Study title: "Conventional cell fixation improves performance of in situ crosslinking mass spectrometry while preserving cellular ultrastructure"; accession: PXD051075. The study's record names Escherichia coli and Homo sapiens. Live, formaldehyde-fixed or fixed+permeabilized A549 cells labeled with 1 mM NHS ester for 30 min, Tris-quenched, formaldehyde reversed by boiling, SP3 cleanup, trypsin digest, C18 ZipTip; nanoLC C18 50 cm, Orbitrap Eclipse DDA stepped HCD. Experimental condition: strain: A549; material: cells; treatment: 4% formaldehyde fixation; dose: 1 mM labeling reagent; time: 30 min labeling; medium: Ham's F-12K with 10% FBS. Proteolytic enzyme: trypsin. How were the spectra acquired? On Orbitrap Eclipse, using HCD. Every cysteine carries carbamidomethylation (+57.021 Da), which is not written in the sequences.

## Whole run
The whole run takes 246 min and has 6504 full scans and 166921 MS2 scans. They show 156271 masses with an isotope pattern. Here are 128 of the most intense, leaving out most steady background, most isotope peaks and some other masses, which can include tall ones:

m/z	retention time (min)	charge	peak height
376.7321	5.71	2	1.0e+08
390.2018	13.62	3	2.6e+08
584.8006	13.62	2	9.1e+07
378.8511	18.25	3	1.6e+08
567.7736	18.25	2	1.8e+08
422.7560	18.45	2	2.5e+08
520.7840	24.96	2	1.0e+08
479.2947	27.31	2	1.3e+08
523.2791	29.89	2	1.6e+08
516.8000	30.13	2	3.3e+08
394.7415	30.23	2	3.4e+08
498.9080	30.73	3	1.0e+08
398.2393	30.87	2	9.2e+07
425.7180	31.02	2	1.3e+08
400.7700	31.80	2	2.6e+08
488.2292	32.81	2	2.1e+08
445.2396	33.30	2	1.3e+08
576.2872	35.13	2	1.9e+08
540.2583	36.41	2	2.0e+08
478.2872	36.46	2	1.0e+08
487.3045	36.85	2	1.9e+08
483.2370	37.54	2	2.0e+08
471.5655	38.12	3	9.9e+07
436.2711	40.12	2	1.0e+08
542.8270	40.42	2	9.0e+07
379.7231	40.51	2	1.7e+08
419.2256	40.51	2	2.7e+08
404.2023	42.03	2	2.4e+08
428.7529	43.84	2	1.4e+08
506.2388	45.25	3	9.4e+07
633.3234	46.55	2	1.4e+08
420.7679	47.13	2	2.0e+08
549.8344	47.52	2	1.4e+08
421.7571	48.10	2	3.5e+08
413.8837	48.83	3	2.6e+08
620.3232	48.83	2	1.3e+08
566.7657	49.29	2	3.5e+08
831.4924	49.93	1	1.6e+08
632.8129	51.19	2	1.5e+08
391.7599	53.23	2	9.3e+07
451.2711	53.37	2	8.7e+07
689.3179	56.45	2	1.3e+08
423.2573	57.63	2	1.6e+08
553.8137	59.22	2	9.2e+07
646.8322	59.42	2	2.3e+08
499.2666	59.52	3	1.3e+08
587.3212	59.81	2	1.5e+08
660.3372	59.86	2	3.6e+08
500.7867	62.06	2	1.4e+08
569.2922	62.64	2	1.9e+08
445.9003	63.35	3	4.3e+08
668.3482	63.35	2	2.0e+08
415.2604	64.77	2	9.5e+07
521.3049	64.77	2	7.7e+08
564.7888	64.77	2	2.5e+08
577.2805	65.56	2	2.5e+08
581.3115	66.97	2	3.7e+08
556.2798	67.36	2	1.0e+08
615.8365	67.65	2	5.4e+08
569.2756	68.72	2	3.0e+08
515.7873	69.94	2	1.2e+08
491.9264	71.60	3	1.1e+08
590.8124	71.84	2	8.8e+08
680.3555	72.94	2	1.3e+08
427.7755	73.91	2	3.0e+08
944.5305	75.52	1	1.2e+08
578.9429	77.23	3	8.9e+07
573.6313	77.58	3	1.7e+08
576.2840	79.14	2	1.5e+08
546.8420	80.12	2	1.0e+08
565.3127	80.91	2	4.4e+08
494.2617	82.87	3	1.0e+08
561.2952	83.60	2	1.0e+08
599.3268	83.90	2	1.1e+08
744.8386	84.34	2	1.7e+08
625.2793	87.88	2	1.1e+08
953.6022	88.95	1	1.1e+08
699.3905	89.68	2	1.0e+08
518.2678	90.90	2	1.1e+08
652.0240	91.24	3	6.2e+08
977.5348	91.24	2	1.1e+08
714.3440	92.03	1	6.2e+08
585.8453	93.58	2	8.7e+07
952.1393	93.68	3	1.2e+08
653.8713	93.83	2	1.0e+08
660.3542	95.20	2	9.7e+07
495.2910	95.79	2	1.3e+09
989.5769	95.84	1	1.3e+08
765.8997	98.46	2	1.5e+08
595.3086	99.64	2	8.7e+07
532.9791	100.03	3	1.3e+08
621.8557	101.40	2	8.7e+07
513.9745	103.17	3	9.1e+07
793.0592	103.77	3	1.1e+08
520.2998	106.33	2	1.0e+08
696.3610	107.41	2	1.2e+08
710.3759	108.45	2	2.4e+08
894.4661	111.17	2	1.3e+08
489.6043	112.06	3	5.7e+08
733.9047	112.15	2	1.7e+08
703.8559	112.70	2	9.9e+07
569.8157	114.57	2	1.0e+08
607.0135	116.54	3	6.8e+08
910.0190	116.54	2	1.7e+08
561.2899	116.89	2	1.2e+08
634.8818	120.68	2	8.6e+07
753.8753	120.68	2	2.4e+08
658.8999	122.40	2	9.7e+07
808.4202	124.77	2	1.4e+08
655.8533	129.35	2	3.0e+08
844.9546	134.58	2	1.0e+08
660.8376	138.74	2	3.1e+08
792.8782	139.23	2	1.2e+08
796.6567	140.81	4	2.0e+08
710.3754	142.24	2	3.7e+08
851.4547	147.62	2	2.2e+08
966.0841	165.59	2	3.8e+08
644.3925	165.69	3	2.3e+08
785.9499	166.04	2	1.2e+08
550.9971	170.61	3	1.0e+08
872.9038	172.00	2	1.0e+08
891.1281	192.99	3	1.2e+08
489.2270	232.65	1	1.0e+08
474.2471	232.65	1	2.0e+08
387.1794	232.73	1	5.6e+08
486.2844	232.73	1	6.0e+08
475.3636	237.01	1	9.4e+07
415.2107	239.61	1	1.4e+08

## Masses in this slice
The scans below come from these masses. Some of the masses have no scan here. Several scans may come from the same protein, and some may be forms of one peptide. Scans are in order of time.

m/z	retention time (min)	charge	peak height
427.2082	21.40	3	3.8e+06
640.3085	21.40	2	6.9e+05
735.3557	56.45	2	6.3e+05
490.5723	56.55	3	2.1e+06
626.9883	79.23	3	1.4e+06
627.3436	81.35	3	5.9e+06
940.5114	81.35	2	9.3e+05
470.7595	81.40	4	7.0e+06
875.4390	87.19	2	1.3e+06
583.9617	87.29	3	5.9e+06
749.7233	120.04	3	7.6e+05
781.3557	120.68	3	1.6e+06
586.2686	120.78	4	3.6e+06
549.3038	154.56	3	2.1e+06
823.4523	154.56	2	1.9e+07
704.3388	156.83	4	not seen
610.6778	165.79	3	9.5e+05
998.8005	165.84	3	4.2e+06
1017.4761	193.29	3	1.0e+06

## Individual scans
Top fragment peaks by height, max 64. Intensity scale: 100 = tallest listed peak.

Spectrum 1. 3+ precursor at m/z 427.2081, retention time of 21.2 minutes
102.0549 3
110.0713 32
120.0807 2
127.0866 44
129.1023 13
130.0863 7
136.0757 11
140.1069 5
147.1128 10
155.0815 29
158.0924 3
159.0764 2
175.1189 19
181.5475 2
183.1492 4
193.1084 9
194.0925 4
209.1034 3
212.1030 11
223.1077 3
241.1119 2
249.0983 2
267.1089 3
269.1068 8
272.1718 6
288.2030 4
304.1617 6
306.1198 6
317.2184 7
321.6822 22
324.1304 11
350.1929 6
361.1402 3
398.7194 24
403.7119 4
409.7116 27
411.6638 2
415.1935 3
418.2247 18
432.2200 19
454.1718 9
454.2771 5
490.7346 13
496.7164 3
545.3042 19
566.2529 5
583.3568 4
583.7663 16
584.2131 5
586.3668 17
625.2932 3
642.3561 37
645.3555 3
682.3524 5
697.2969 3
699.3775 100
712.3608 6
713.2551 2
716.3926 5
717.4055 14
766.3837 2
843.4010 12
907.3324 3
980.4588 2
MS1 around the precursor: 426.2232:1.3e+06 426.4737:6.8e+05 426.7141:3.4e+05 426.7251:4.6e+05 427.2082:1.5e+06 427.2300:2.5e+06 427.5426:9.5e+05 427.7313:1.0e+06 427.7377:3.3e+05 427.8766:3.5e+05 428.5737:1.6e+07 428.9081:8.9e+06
Shortlist:
1) IGEHMEEHGIK (prob. 0.99)
Protein: Thioredoxin reductase 1, cytoplasmic (TXNRD1, Q16881)
Fragment annotation:
  147.1128 y1
  317.2184 y3
  454.2771 y4
  712.3608 y6
  843.4010 y7
  980.4588 y8
  490.7346 y8^2
  583.7663 y10^2
  697.2969 b6
  129.1023 y1-18
  130.0863 y1-17
  102.0549 immonium E
  110.0713 immonium H

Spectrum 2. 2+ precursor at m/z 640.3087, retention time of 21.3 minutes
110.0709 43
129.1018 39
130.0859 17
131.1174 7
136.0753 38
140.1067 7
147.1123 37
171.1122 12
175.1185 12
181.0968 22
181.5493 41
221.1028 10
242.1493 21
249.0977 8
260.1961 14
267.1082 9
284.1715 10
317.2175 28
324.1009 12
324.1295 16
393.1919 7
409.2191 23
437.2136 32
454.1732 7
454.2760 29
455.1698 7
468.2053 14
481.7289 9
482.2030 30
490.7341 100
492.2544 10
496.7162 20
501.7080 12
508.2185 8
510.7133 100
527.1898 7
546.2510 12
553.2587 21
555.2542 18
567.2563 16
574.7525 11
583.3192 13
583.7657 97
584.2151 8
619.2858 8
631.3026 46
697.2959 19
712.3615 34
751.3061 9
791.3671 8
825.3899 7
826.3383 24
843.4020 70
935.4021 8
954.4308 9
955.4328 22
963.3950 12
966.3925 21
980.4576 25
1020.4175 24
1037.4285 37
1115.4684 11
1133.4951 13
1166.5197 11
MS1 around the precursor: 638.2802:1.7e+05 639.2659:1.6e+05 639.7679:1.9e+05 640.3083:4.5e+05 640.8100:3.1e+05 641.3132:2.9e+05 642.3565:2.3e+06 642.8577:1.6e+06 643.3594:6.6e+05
The same neutral mass as scan 1, at another charge and at about the same time. Recurring here: that scan's y1, y3, y4, y6, y7, y8, y8^2 and y10^2.
Shortlist:
1) IGEHMEEHGIK (prob. 0.99)
Protein: Thioredoxin reductase 1, cytoplasmic (TXNRD1, Q16881)
Fragment annotation:
  147.1123 y1
  260.1961 y2
  317.2175 y3
  454.2760 y4
  583.3192 y5
  712.3615 y6
  843.4020 y7
  980.4576 y8
  490.7341 y8^2
  555.2542 y9^2
  1166.5197 y10
  583.7657 y10^2
  171.1122 b2
  437.2136 b4
  697.2959 b6
  826.3383 b7
  963.3950 b8
  482.2030 b8^2
  1020.4175 b9
  510.7133 b9^2
  1133.4951 b10
  567.2563 b10^2
  129.1018 y1-18
  130.0859 y1-17
  825.3899 y7-18
  481.7289 y8-18^2
  546.2510 y9-18^2
  501.7080 b9-18^2
  409.2191 a4
  935.4021 a8
  631.3026 parent-18^2
  249.0977 internal EH-18
  267.1082 internal EH
  324.1295 internal GEH
  455.1698 internal GEHM
  527.1898 internal EHME
  110.0709 immonium H

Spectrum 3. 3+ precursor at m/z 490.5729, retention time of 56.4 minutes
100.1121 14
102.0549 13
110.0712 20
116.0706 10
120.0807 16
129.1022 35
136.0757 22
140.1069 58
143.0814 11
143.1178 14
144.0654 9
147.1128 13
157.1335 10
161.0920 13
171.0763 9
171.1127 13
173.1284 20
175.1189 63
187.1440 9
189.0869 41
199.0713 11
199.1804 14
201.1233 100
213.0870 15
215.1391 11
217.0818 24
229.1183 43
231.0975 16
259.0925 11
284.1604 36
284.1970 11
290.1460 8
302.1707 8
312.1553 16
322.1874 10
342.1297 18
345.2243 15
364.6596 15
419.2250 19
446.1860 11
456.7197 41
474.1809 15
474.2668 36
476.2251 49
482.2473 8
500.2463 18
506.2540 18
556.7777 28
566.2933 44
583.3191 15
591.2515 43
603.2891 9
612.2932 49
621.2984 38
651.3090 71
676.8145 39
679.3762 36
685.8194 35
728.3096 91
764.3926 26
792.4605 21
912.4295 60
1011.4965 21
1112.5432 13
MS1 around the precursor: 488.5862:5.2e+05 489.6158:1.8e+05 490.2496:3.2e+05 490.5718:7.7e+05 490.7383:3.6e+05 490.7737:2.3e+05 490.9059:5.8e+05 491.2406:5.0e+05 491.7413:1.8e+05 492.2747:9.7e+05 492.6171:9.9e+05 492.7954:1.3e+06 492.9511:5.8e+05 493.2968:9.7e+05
Shortlist:
1) VEETVK(+56.03)HDWDR (prob. 0.90)
Protein: Thioredoxin reductase 1, cytoplasmic (TXNRD1, Q16881)
Fragment annotation:
  175.1189 y1
  290.1460 y2
  476.2251 y3
  591.2515 y4
  728.3096 y5
  364.6596 y5^2
  912.4295 y6
  456.7197 y6^2
  1011.4965 y7
  506.2540 y7^2
  1112.5432 y8
  556.7777 y8^2
  621.2984 y9^2
  685.8194 y10^2
  229.1183 b2
  612.2932 y9-18^2
  676.8145 y10-18^2
  201.1233 a2
  213.0870 internal ET-18
  231.0975 internal ET
  259.0925 internal EE
  284.1970 internal VK(+56.03)
  322.1874 internal K(+56.03)H
  102.0549 immonium E
  110.0712 immonium H

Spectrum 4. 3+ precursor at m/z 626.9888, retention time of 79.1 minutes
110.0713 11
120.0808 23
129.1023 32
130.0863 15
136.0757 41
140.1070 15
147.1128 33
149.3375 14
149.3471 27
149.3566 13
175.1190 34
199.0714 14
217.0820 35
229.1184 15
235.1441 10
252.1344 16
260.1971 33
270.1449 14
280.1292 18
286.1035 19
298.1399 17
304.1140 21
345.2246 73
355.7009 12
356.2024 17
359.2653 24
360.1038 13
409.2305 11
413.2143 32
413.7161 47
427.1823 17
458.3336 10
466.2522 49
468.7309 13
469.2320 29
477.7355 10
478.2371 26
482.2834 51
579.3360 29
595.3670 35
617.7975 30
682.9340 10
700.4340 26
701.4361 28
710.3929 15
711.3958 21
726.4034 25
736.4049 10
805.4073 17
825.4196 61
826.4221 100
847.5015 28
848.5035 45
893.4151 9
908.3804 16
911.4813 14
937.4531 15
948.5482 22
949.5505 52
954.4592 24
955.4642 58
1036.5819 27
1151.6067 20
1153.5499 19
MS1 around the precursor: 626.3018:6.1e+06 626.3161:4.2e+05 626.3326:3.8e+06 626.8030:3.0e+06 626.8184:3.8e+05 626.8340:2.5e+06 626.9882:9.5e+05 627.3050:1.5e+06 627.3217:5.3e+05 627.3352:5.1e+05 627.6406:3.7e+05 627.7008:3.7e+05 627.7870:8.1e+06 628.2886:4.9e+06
Shortlist:
1) KVVYEN(+0.98)AYGQFIGPHR (prob. 0.80)
Protein: Thioredoxin reductase 1, cytoplasmic (TXNRD1, Q16881), if the peptide is right
Fragment annotation:
  175.1190 y1
  409.2305 y3
  466.2522 y4
  579.3360 y5
  726.4034 y6
  911.4813 y8
  805.4073 b7
  1153.5499 b10
  110.0713 immonium H
  120.0808 immonium F
  136.0757 immonium Y

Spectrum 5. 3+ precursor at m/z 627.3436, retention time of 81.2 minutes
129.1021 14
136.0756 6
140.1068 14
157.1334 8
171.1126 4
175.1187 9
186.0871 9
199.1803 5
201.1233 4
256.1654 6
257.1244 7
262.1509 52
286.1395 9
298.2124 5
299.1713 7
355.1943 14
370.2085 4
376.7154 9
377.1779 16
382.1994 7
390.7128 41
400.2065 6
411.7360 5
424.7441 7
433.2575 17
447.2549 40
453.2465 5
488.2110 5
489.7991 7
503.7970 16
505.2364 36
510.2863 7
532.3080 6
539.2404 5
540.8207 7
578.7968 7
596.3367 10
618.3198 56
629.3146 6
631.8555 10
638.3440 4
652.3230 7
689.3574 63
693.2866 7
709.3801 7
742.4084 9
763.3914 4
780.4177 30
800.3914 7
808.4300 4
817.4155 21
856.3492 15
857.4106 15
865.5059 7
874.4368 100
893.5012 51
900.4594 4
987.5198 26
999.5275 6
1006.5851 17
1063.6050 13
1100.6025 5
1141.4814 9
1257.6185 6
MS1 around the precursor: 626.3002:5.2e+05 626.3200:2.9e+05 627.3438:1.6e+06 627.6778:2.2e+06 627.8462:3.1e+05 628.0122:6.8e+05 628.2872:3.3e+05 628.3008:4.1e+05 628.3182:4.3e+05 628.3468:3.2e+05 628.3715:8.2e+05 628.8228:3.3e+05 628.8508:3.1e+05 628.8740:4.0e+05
Shortlist:
1) KLMHQAALLGQALQDSR (prob. 0.99)
Protein: Thioredoxin reductase 1, cytoplasmic (TXNRD1, Q16881)
Fragment annotation:
  175.1187 y1
  262.1509 y2
  377.1779 y3
  505.2364 y4
  618.3198 y5
  689.3574 y6
  817.4155 y7
  874.4368 y8
  987.5198 y9
  1100.6025 y10
  510.2863 b4
  638.3440 b5
  709.3801 b6
  355.1943 b6^2
  780.4177 b7
  390.7128 b7^2
  893.5012 b8
  447.2549 b8^2
  1006.5851 b9
  503.7970 b9^2
  1063.6050 b10
  532.3080 b10^2
  596.3367 b11^2
  631.8555 b12^2
  488.2110 y4-17
  800.3914 y7-17
  400.2065 y7-18^2
  857.4106 y8-17
  763.3914 b7-17
  382.1994 b7-17^2
  865.5059 a8
  171.1126 internal LG
  186.0871 internal GQ
  256.1654 internal AAL
  257.1244 internal GQA
  298.2124 internal ALL
  299.1713 internal LGQ
  370.2085 internal LGQA

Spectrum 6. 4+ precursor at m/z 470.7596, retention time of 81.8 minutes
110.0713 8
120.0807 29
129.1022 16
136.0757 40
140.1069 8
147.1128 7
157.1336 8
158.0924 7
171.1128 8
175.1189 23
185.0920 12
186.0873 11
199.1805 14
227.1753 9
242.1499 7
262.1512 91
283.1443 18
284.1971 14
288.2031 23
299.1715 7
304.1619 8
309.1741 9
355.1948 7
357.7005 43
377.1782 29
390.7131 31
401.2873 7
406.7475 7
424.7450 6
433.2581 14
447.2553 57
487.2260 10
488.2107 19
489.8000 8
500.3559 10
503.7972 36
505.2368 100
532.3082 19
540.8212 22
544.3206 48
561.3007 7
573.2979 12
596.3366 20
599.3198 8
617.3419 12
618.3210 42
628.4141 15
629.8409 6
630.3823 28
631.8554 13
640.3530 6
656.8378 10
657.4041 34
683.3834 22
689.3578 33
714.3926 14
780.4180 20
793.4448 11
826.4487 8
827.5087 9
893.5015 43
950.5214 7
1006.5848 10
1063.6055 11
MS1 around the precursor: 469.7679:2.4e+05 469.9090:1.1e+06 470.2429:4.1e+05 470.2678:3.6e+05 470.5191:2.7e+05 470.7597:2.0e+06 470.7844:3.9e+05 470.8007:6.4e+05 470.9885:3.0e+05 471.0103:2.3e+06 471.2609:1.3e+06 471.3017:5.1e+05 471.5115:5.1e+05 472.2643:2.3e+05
Same neutral mass as scan 5, in a different charge state. Recurring here: that scan's b11^2, b12^2, y1, y2, y3, y4, y5 and y6.
Shortlist:
1) KLMHQAALLGQALQDSR (prob. 0.99)
Protein: Thioredoxin reductase 1, cytoplasmic (TXNRD1, Q16881)
Fragment annotation:
  175.1189 y1
  262.1512 y2
  377.1782 y3
  505.2368 y4
  618.3210 y5
  689.3578 y6
  355.1948 b6^2
  780.4180 b7
  390.7131 b7^2
  893.5015 b8
  447.2553 b8^2
  1006.5848 b9
  503.7972 b9^2
  1063.6055 b10
  532.3082 b10^2
  596.3366 b11^2
  631.8554 b12^2
  158.0924 y1-17
  487.2260 y4-18
  488.2107 y4-17
  171.1128 internal LG
  186.0873 internal GQ
  199.1805 internal LL-28
  227.1753 internal LL
  242.1499 internal LQ
  284.1971 internal LLG
  299.1715 internal LGQ
  110.0713 immonium H
Looks chimeric with: RLSTPAGVQVILR (3+, m/z 470.62): y2 288.2031, y3 401.2873, y4 500.3559, y5 628.4141, b7 683.3834

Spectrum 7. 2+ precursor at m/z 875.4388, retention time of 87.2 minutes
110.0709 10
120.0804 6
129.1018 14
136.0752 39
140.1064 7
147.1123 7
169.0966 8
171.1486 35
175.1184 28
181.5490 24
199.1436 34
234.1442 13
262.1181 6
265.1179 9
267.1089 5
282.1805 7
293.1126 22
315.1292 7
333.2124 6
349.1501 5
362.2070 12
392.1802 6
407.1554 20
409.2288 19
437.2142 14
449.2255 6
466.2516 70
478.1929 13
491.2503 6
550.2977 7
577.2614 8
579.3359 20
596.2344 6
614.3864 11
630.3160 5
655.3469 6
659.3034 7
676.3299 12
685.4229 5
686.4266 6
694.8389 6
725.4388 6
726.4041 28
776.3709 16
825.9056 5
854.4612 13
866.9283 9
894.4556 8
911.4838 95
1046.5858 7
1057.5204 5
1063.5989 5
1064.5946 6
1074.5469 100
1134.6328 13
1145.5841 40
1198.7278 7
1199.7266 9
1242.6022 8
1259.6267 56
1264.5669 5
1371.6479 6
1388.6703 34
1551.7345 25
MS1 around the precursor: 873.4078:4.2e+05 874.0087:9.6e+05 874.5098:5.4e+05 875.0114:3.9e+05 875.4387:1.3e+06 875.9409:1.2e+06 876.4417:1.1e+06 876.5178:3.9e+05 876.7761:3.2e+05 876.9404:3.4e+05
Shortlist:
1) VVYENAYGQFIGPHR (prob. 0.99)
Protein: Thioredoxin reductase 1, cytoplasmic (TXNRD1, Q16881)
Fragment annotation:
  175.1184 y1
  409.2288 y3
  466.2516 y4
  579.3359 y5
  726.4041 y6
  854.4612 y7
  911.4838 y8
  1074.5469 y9
  1145.5841 y10
  1259.6267 y11
  630.3160 y11^2
  1388.6703 y12
  694.8389 y12^2
  1551.7345 y13
  776.3709 y13^2
  825.9056 y14^2
  199.1436 b2
  362.2070 b3
  491.2503 b4
  676.3299 b6
  449.2255 y4-17
  894.4556 y8-17
  1057.5204 y9-17
  1242.6022 y11-17
  1371.6479 y12-17
  659.3034 b6-17
  171.1486 a2
  866.9283 parent-17^2
  265.1179 internal YE-28
  293.1126 internal YE
  315.1292 internal ENA
  349.1501 internal NAY
  392.1802 internal VYE
  407.1554 internal YEN
  478.1929 internal YENA
  110.0709 immonium H
  120.0804 immonium F
  136.0752 immonium Y

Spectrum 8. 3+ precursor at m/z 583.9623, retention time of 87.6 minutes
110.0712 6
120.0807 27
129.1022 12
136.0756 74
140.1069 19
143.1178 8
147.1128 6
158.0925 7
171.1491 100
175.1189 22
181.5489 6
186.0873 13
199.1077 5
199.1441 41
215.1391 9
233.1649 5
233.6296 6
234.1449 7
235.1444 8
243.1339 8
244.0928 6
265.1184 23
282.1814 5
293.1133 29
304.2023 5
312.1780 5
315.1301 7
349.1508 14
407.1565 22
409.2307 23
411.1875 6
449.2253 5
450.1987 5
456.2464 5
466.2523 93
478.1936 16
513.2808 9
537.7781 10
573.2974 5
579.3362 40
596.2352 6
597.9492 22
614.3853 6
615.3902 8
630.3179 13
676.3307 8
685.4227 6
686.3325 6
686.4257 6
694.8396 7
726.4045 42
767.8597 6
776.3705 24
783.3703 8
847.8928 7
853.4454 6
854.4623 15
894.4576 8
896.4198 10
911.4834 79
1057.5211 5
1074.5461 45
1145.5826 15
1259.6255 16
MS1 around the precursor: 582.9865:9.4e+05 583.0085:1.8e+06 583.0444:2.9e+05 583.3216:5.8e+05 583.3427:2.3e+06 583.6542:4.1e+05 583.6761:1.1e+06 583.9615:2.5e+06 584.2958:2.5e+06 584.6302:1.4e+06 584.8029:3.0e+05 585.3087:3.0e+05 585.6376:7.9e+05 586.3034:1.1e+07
The same neutral mass as scan 7, at another charge and at about the same time. Shared peaks include scan 7's y7, y8, y9, y10, y11, y11^2, y12^2 and y13^2.
Shortlist:
1) VVYENAYGQFIGPHR (prob. 0.99)
Protein: Thioredoxin reductase 1, cytoplasmic (TXNRD1, Q16881)
Fragment annotation:
  175.1189 y1
  312.1780 y2
  409.2307 y3
  466.2523 y4
  233.6296 y4^2
  579.3362 y5
  726.4045 y6
  854.4623 y7
  911.4834 y8
  456.2464 y8^2
  1074.5461 y9
  537.7781 y9^2
  1145.5826 y10
  573.2974 y10^2
  1259.6255 y11
  630.3179 y11^2
  694.8396 y12^2
  776.3705 y13^2
  199.1441 b2
  676.3307 b6
  896.4198 b8
  158.0925 y1-17
  449.2253 y4-17
  894.4576 y8-17
  1057.5211 y9-17
  686.3325 y12-17^2
  767.8597 y13-17^2
  171.1491 a2
  186.0873 internal NA
  244.0928 internal EN
  265.1184 internal YE-28
  293.1133 internal YE
  315.1301 internal ENA
  349.1508 internal NAY
  407.1565 internal YEN
  478.1936 internal YENA
  110.0712 immonium H
  120.0807 immonium F
  136.0756 immonium Y

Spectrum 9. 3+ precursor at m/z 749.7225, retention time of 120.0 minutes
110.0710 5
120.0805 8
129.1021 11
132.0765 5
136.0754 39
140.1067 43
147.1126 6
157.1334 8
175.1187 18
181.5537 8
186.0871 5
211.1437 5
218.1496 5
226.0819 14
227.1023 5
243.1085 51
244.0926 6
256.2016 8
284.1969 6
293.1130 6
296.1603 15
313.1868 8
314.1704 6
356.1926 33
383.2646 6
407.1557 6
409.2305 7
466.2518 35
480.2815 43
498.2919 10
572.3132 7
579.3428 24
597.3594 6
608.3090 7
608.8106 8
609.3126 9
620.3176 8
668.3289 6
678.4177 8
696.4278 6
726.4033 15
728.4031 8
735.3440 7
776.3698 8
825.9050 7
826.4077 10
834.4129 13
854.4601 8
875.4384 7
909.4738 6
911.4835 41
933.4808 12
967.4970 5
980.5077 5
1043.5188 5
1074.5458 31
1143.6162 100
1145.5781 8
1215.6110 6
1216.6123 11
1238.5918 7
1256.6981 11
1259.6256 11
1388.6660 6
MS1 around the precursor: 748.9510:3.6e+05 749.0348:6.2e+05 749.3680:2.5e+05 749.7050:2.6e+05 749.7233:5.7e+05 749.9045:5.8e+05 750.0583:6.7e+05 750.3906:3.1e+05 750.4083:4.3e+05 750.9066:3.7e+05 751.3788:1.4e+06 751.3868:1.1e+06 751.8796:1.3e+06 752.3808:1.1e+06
Compared with scan 8, this peptide measures about 497.28 Da heavier. Recurring here: scan 8's y4, y6, y7, y8, y9, y10, y11 and y13^2. Moved by the same mass: that scan's b2 to 696.4278 (b5 here).
Shortlist:
1) EK(+56.03)K(+56.03)VVYENAYGQFIGPHR (prob. 0.90)
Protein: Thioredoxin reductase 1, cytoplasmic (TXNRD1, Q16881)
Fragment annotation:
  175.1187 y1
  409.2305 y3
  466.2518 y4
  726.4033 y6
  854.4601 y7
  911.4835 y8
  1074.5458 y9
  1145.5781 y10
  1259.6256 y11
  1388.6660 y12
  776.3698 y13^2
  825.9050 y14^2
  875.4384 y15^2
  967.4970 y16^2
  314.1704 b2
  498.2919 b3
  597.3594 b4
  696.4278 b5
  296.1603 b2-18
  480.2815 b3-18
  678.4177 b5-18
  826.4077 b13-17^2
  186.0871 internal NA
  226.0819 internal EN-18
  244.0926 internal EN
  256.2016 internal K(+56.03)V-28
  284.1969 internal K(+56.03)V
  293.1130 internal YE
  383.2646 internal K(+56.03)VV
  407.1557 internal YEN
  110.0710 immonium H
  120.0805 immonium F
  136.0754 immonium Y

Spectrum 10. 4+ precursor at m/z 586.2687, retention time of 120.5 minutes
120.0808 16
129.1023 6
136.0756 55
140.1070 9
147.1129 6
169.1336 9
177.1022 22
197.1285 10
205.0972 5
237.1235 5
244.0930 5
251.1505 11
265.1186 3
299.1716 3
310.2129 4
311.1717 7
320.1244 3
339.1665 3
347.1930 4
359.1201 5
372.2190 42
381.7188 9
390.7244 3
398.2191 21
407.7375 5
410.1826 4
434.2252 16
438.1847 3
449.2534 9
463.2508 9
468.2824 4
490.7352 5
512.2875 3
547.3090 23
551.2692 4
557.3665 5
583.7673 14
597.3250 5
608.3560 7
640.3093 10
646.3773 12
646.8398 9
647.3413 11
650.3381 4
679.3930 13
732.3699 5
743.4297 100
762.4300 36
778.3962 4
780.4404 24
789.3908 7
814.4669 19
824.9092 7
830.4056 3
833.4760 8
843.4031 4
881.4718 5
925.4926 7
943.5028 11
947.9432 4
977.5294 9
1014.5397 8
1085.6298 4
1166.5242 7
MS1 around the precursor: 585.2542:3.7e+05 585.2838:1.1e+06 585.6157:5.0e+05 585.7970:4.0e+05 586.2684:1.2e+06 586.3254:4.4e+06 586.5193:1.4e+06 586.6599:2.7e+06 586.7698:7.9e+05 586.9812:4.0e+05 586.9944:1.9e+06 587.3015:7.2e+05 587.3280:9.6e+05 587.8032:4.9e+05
Against scan 2, the neutral mass is about 1062.44 Da heavier. The peaks in common include that scan's y1, y7, y8^2, y10 and y10^2.
Shortlist:
1) GFDQDMANK(+56.03)IGEHMEEHGIK (prob. 0.75)
Protein: Thioredoxin reductase 1, cytoplasmic (TXNRD1, Q16881), if the peptide is right
Fragment annotation:
  147.1129 y1
  843.4031 y7
  490.7352 y8^2
  1166.5242 y10
  583.7673 y10^2
  640.3093 y11^2
  732.3699 y12^2
  789.3908 y13^2
  824.9092 y14^2
  947.9432 y16^2
  205.0972 b2
  320.1244 b3
  129.1023 y1-18
  177.1022 a2
  120.0808 immonium F

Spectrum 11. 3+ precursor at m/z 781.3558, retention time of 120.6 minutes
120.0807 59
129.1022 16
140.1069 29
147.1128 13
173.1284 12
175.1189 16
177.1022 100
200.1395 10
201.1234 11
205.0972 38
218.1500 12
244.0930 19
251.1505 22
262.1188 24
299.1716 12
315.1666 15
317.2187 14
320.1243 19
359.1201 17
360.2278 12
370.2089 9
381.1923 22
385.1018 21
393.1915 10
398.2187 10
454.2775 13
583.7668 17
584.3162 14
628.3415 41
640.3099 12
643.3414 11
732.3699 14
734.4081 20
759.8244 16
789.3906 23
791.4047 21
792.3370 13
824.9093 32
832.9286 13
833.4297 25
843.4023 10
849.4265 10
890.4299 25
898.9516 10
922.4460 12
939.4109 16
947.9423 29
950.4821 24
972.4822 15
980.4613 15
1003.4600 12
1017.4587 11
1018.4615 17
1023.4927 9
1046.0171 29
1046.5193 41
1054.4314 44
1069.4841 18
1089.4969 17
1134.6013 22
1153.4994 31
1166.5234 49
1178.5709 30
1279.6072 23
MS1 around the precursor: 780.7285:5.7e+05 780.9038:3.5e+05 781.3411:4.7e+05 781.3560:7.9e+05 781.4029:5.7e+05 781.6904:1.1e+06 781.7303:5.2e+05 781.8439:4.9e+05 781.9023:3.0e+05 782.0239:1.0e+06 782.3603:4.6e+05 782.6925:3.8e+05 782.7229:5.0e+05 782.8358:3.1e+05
Relative to scan 2, the neutral mass is about 1062.44 Da heavier. Recurring here: scan 2's y1, y3, y4, y7, y8, y10 and y10^2.
Shortlist:
1) GFDQDMANK(+56.03)IGEHMEEHGIK (prob. 0.90)
Protein: Thioredoxin reductase 1, cytoplasmic (TXNRD1, Q16881)
Fragment annotation:
  147.1128 y1
  317.2187 y3
  454.2775 y4
  843.4023 y7
  980.4613 y8
  1166.5234 y10
  583.7668 y10^2
  1279.6072 y11
  640.3099 y11^2
  732.3699 y12^2
  789.3906 y13^2
  824.9093 y14^2
  890.4299 y15^2
  947.9423 y16^2
  1069.4841 y18^2
  205.0972 b2
  320.1243 b3
  129.1022 y1-18
  1003.4600 y17-17^2
  177.1022 a2
  244.0930 internal DQ
  299.1716 internal NK(+56.03)
  359.1201 internal DQD
  370.2089 internal ANK(+56.03)
  120.0807 immonium F

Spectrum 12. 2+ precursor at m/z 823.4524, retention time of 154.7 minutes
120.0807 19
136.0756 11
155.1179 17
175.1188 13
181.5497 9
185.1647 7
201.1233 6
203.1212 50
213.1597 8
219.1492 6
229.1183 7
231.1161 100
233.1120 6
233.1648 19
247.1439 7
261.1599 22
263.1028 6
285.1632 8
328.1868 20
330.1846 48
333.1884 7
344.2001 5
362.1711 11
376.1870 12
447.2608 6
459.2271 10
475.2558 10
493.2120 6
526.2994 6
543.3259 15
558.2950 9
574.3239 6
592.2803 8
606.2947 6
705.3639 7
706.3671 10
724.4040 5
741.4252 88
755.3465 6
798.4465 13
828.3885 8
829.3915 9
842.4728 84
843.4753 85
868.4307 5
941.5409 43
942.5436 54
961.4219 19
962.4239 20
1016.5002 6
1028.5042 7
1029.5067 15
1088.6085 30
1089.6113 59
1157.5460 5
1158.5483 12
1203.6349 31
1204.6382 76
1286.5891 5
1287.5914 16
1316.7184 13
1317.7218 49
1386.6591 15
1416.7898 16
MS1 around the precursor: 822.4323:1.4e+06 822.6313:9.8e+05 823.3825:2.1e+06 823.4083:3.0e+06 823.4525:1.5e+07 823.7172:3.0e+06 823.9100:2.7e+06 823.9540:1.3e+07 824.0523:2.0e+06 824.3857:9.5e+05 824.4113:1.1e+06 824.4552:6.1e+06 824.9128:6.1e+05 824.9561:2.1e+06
Shortlist:
1) VMVLDFVTPTPLGTR (prob. 0.99)
Protein: Thioredoxin reductase 1, cytoplasmic (TXNRD1, Q16881)
Fragment annotation:
  175.1188 y1
  333.1884 y3
  543.3259 y5
  741.4252 y7
  842.4728 y8
  941.5409 y9
  1088.6085 y10
  1203.6349 y11
  1316.7184 y12
  231.1161 b2
  330.1846 b3
  558.2950 b5
  705.3639 b6
  526.2994 y5-17
  724.4040 y7-17
  203.1212 a2
  185.1647 internal VL-28
  201.1233 internal VT
  213.1597 internal VL
  219.1492 internal FV-28
  229.1183 internal LD
  247.1439 internal FV
  263.1028 internal DF
  328.1868 internal VLD
  344.2001 internal MVL
  362.1711 internal DFV
  376.1870 internal LDF
  459.2271 internal MVLD
  475.2558 internal VLDF
  120.0807 immonium F
  843.4753 y8 13C
Looks chimeric with: IFVEESIYDEFVR (2+, m/z 823.41): b2 261.1599, y6 828.3885, y8 1028.5042, y9 1157.5460, y10 1286.5891

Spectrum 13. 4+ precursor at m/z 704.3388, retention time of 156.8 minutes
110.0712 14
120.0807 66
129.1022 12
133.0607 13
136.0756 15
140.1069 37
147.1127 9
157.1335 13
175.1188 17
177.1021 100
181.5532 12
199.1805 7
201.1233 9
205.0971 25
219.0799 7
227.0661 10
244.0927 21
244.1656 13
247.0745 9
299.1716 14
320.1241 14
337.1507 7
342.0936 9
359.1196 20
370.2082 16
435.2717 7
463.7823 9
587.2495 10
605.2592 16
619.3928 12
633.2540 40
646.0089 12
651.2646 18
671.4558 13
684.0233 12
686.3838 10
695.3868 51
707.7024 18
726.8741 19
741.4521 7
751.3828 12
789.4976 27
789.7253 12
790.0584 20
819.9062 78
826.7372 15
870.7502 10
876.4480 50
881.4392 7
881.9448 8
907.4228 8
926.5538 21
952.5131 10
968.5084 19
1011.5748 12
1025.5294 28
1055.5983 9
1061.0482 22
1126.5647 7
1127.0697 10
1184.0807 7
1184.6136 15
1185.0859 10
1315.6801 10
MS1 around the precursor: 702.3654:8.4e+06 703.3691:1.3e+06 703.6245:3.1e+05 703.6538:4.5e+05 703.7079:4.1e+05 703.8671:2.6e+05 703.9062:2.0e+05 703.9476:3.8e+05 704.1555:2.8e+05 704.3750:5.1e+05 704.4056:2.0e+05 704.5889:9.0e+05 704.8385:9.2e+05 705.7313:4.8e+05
Compared with scan 11, this peptide measures about 472.28 Da heavier. Shared peaks include that scan's b2 and b3. Shifted by that mass, divided by the ion's charge: that scan's y1 to 619.3928 (y4 here), y3 to 789.4976 (y6 here), y4 to 926.5538 (y7 here), y7 to 1315.6801 (y10 here), y10^2 to 819.9062 (y13^2 here).
Shortlist:
1) GFDQDMANK(+56.03)IGEHMEEHGIK(+56.03)FIR (prob. 0.90)
Protein: Thioredoxin reductase 1, cytoplasmic (TXNRD1, Q16881)
Fragment annotation:
  175.1188 y1
  435.2717 y3
  619.3928 y4
  789.4976 y6
  926.5538 y7
  463.7823 y7^2
  1055.5983 y8
  1315.6801 y10
  726.8741 y11^2
  819.9062 y13^2
  876.4480 y14^2
  968.5084 y15^2
  646.0089 y15^3
  1025.5294 y16^2
  684.0233 y16^3
  1061.0482 y17^2
  707.7024 y17^3
  1126.5647 y18^2
  751.3828 y18^3
  1184.0807 y19^2
  789.7253 y19^3
  870.7502 y21^3
  205.0971 b2
  320.1241 b3
  587.2495 b15^3
  177.1021 a2
  219.0799 internal DM-28
  244.0927 internal DQ
  247.0745 internal DM
  299.1716 internal NK(+56.03)
  359.1196 internal DQD
  370.2082 internal ANK(+56.03)
  110.0712 immonium H
  120.0807 immonium F
  790.0584 y19^3 13C
  1127.0697 y18^2 13C

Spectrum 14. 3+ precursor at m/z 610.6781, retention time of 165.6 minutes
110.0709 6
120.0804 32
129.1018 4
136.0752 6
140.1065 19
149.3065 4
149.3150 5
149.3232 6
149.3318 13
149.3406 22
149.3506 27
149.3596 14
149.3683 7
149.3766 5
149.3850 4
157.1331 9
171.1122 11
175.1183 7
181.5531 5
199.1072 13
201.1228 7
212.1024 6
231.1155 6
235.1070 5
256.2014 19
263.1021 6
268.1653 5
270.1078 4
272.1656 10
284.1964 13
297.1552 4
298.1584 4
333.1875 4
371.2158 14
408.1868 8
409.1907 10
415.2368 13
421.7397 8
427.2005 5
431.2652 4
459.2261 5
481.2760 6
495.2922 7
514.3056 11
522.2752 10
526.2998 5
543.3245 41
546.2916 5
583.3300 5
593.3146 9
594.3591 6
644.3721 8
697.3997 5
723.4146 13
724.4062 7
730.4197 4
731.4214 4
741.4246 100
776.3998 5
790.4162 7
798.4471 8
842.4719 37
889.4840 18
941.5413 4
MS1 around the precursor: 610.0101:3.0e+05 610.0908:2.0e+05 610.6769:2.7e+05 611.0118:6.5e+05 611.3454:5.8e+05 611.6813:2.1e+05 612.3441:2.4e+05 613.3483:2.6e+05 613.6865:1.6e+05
Relative to scan 12, this peptide measures about 184.12 Da heavier. Recurring here: that scan's y1, y3, y5, y7, y8 and y9. Shifted by that mass: that scan's b2 to 415.2368 (b3 here), b3 to 514.3056 (b4 here), b6 to 889.4840 (b7 here).
Shortlist:
1) K(+56.03)VMVLDFVTPTPLGTR (prob. 0.85)
Protein: Thioredoxin reductase 1, cytoplasmic (TXNRD1, Q16881)
Fragment annotation:
  175.1183 y1
  333.1875 y3
  543.3245 y5
  272.1656 y5^2
  644.3721 y6
  741.4246 y7
  371.2158 y7^2
  842.4719 y8
  421.7397 y8^2
  941.5413 y9
  284.1964 b2
  415.2368 b3
  514.3056 b4
  889.4840 b7
  526.2998 y5-17
  723.4146 y7-18
  593.3146 y11-18^2
  724.4062 b6-18
  157.1331 a1
  256.2014 a2
  171.1122 internal LG
  199.1072 internal TP
  201.1228 internal VT
  231.1155 internal VM
  235.1070 internal DF-28
  263.1021 internal DF
  268.1653 internal PLG
  459.2261 internal MVLD
  120.0804 immonium F

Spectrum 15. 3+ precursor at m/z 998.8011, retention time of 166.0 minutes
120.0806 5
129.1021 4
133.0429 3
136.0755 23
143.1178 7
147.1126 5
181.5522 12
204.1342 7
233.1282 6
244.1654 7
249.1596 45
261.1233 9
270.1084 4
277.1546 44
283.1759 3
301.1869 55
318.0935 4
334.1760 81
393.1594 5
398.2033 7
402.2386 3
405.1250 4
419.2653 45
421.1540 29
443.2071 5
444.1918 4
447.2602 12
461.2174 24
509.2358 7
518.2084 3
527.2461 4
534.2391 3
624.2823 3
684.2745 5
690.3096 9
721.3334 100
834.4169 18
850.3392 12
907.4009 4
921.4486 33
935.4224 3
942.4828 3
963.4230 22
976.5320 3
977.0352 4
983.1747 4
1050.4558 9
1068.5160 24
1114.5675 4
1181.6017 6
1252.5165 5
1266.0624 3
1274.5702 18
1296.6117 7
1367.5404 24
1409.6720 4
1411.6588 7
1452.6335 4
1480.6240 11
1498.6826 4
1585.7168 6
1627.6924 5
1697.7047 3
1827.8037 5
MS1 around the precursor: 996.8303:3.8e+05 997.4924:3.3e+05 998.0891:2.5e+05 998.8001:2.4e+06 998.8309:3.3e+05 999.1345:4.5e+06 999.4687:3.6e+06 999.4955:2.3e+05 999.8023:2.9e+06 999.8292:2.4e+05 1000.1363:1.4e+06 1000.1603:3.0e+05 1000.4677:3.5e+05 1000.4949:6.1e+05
Shortlist:
1) YLGIPGDKEYCISSDDLFSLPYCPGK (prob. 0.99)
Protein: Thioredoxin reductase 1, cytoplasmic (TXNRD1, Q16881)
Fragment annotation:
  147.1126 y1
  204.1342 y2
  301.1869 y3
  461.2174 y4
  624.2823 y5
  721.3334 y6
  834.4169 y7
  921.4486 y8
  1068.5160 y9
  1181.6017 y10
  1411.6588 y12
  1498.6826 y13
  1585.7168 y14
  1274.5702 y22^2
  277.1546 b2
  334.1760 b3
  447.2602 b4
  1409.6720 b12
  907.4009 b16^2
  129.1021 y1-18
  283.1759 y3-18
  443.2071 y4-18
  444.1918 y4-17
  1266.0624 y22-17^2
  249.1596 a2
  419.2653 a4
  233.1282 internal PY-28
  261.1233 internal PY
  270.1084 internal PGD
  318.0935 internal SDD
  398.2033 internal PGDK
  405.1250 internal SSDD
  421.1540 internal PYC
  518.2084 internal PYCP
  527.2461 internal PGDKE
  534.2391 internal LPYC
  690.3096 internal PGDKEY
  120.0806 immonium F
  133.0429 immonium C(cam)
  136.0755 immonium Y

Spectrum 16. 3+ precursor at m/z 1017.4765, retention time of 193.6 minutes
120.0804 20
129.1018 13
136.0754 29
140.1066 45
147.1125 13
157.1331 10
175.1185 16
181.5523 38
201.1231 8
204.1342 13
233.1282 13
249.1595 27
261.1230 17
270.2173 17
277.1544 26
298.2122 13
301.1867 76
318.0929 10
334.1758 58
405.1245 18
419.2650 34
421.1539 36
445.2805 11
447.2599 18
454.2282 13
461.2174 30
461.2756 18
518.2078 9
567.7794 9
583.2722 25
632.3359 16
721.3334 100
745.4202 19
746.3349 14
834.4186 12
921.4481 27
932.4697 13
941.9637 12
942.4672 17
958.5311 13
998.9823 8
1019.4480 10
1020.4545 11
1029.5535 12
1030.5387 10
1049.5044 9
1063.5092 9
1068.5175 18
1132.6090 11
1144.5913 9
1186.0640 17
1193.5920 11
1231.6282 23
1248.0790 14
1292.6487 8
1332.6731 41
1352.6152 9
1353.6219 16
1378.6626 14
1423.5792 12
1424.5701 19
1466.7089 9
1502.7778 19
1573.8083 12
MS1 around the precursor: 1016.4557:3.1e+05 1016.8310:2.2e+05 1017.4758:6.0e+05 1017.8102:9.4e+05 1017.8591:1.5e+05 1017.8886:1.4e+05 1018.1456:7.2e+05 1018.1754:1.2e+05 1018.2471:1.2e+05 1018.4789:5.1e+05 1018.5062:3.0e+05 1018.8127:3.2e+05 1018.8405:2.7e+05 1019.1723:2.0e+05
Shortlist:
1) YLGIPGDK(+56.03)EYCISSDDLFSLPYCPGK (prob. 0.40)
Protein: Thioredoxin reductase 1, cytoplasmic (TXNRD1, Q16881), if the peptide is right
Fragment annotation:
  147.1125 y1
  204.1342 y2
  301.1867 y3
  461.2174 y4
  721.3334 y6
  834.4186 y7
  921.4481 y8
  1068.5175 y9
  277.1544 b2
  334.1758 b3
  447.2599 b4
  1352.6152 b11
  129.1018 y1-18
  249.1595 a2
  419.2650 a4
  318.0929 internal SDD
  405.1245 internal SSDD
  421.1539 internal PYC
  454.2282 internal PGDK(+56.03)
  461.2756 internal LFSL
  518.2078 internal PYCP
  583.2722 internal PGDK(+56.03)E
  746.3349 internal PGDK(+56.03)EY
  120.0804 immonium F
  136.0754 immonium Y

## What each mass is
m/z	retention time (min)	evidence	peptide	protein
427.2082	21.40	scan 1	IGEHMEEHGIK	TXNRD1
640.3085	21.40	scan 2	IGEHMEEHGIK	TXNRD1
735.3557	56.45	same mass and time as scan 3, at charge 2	VEETVK(+56.03)HDWDR	TXNRD1
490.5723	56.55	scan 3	VEETVK(+56.03)HDWDR	TXNRD1
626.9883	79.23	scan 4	KVVYEN(+0.98)AYGQFIGPHR (uncertain)	TXNRD1, if the peptide is right
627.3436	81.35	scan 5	KLMHQAALLGQALQDSR	TXNRD1
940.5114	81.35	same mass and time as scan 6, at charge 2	KLMHQAALLGQALQDSR	TXNRD1
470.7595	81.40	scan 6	KLMHQAALLGQALQDSR	TXNRD1
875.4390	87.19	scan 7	VVYENAYGQFIGPHR	TXNRD1
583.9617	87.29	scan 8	VVYENAYGQFIGPHR	TXNRD1
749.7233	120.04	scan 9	EK(+56.03)K(+56.03)VVYENAYGQFIGPHR	TXNRD1
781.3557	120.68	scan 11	GFDQDMANK(+56.03)IGEHMEEHGIK	TXNRD1
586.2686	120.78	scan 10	GFDQDMANK(+56.03)IGEHMEEHGIK (uncertain)	TXNRD1, if the peptide is right
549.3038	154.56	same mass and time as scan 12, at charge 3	VMVLDFVTPTPLGTR	TXNRD1
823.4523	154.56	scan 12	VMVLDFVTPTPLGTR	TXNRD1
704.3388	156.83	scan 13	GFDQDMANK(+56.03)IGEHMEEHGIK(+56.03)FIR	TXNRD1
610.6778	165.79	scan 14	K(+56.03)VMVLDFVTPTPLGTR	TXNRD1
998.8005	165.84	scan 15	YLGIPGDKEYCISSDDLFSLPYCPGK	TXNRD1
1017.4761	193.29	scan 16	YLGIPGDK(+56.03)EYCISSDDLFSLPYCPGK (only a guess)	TXNRD1, if the peptide is right

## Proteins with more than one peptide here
- Scans 1, 2, 3, 5, 6, 7, 8, 9, 11, 12, 13, 14 and 15: 10 peptides of Thioredoxin reductase 1, cytoplasmic (TXNRD1, Q16881). These scans cover residues 187-202, 218-234, 240-250, 272-289, 317-342 and 377-399 of its 649 residues. Scans 4, 10 and 16 may belong here too.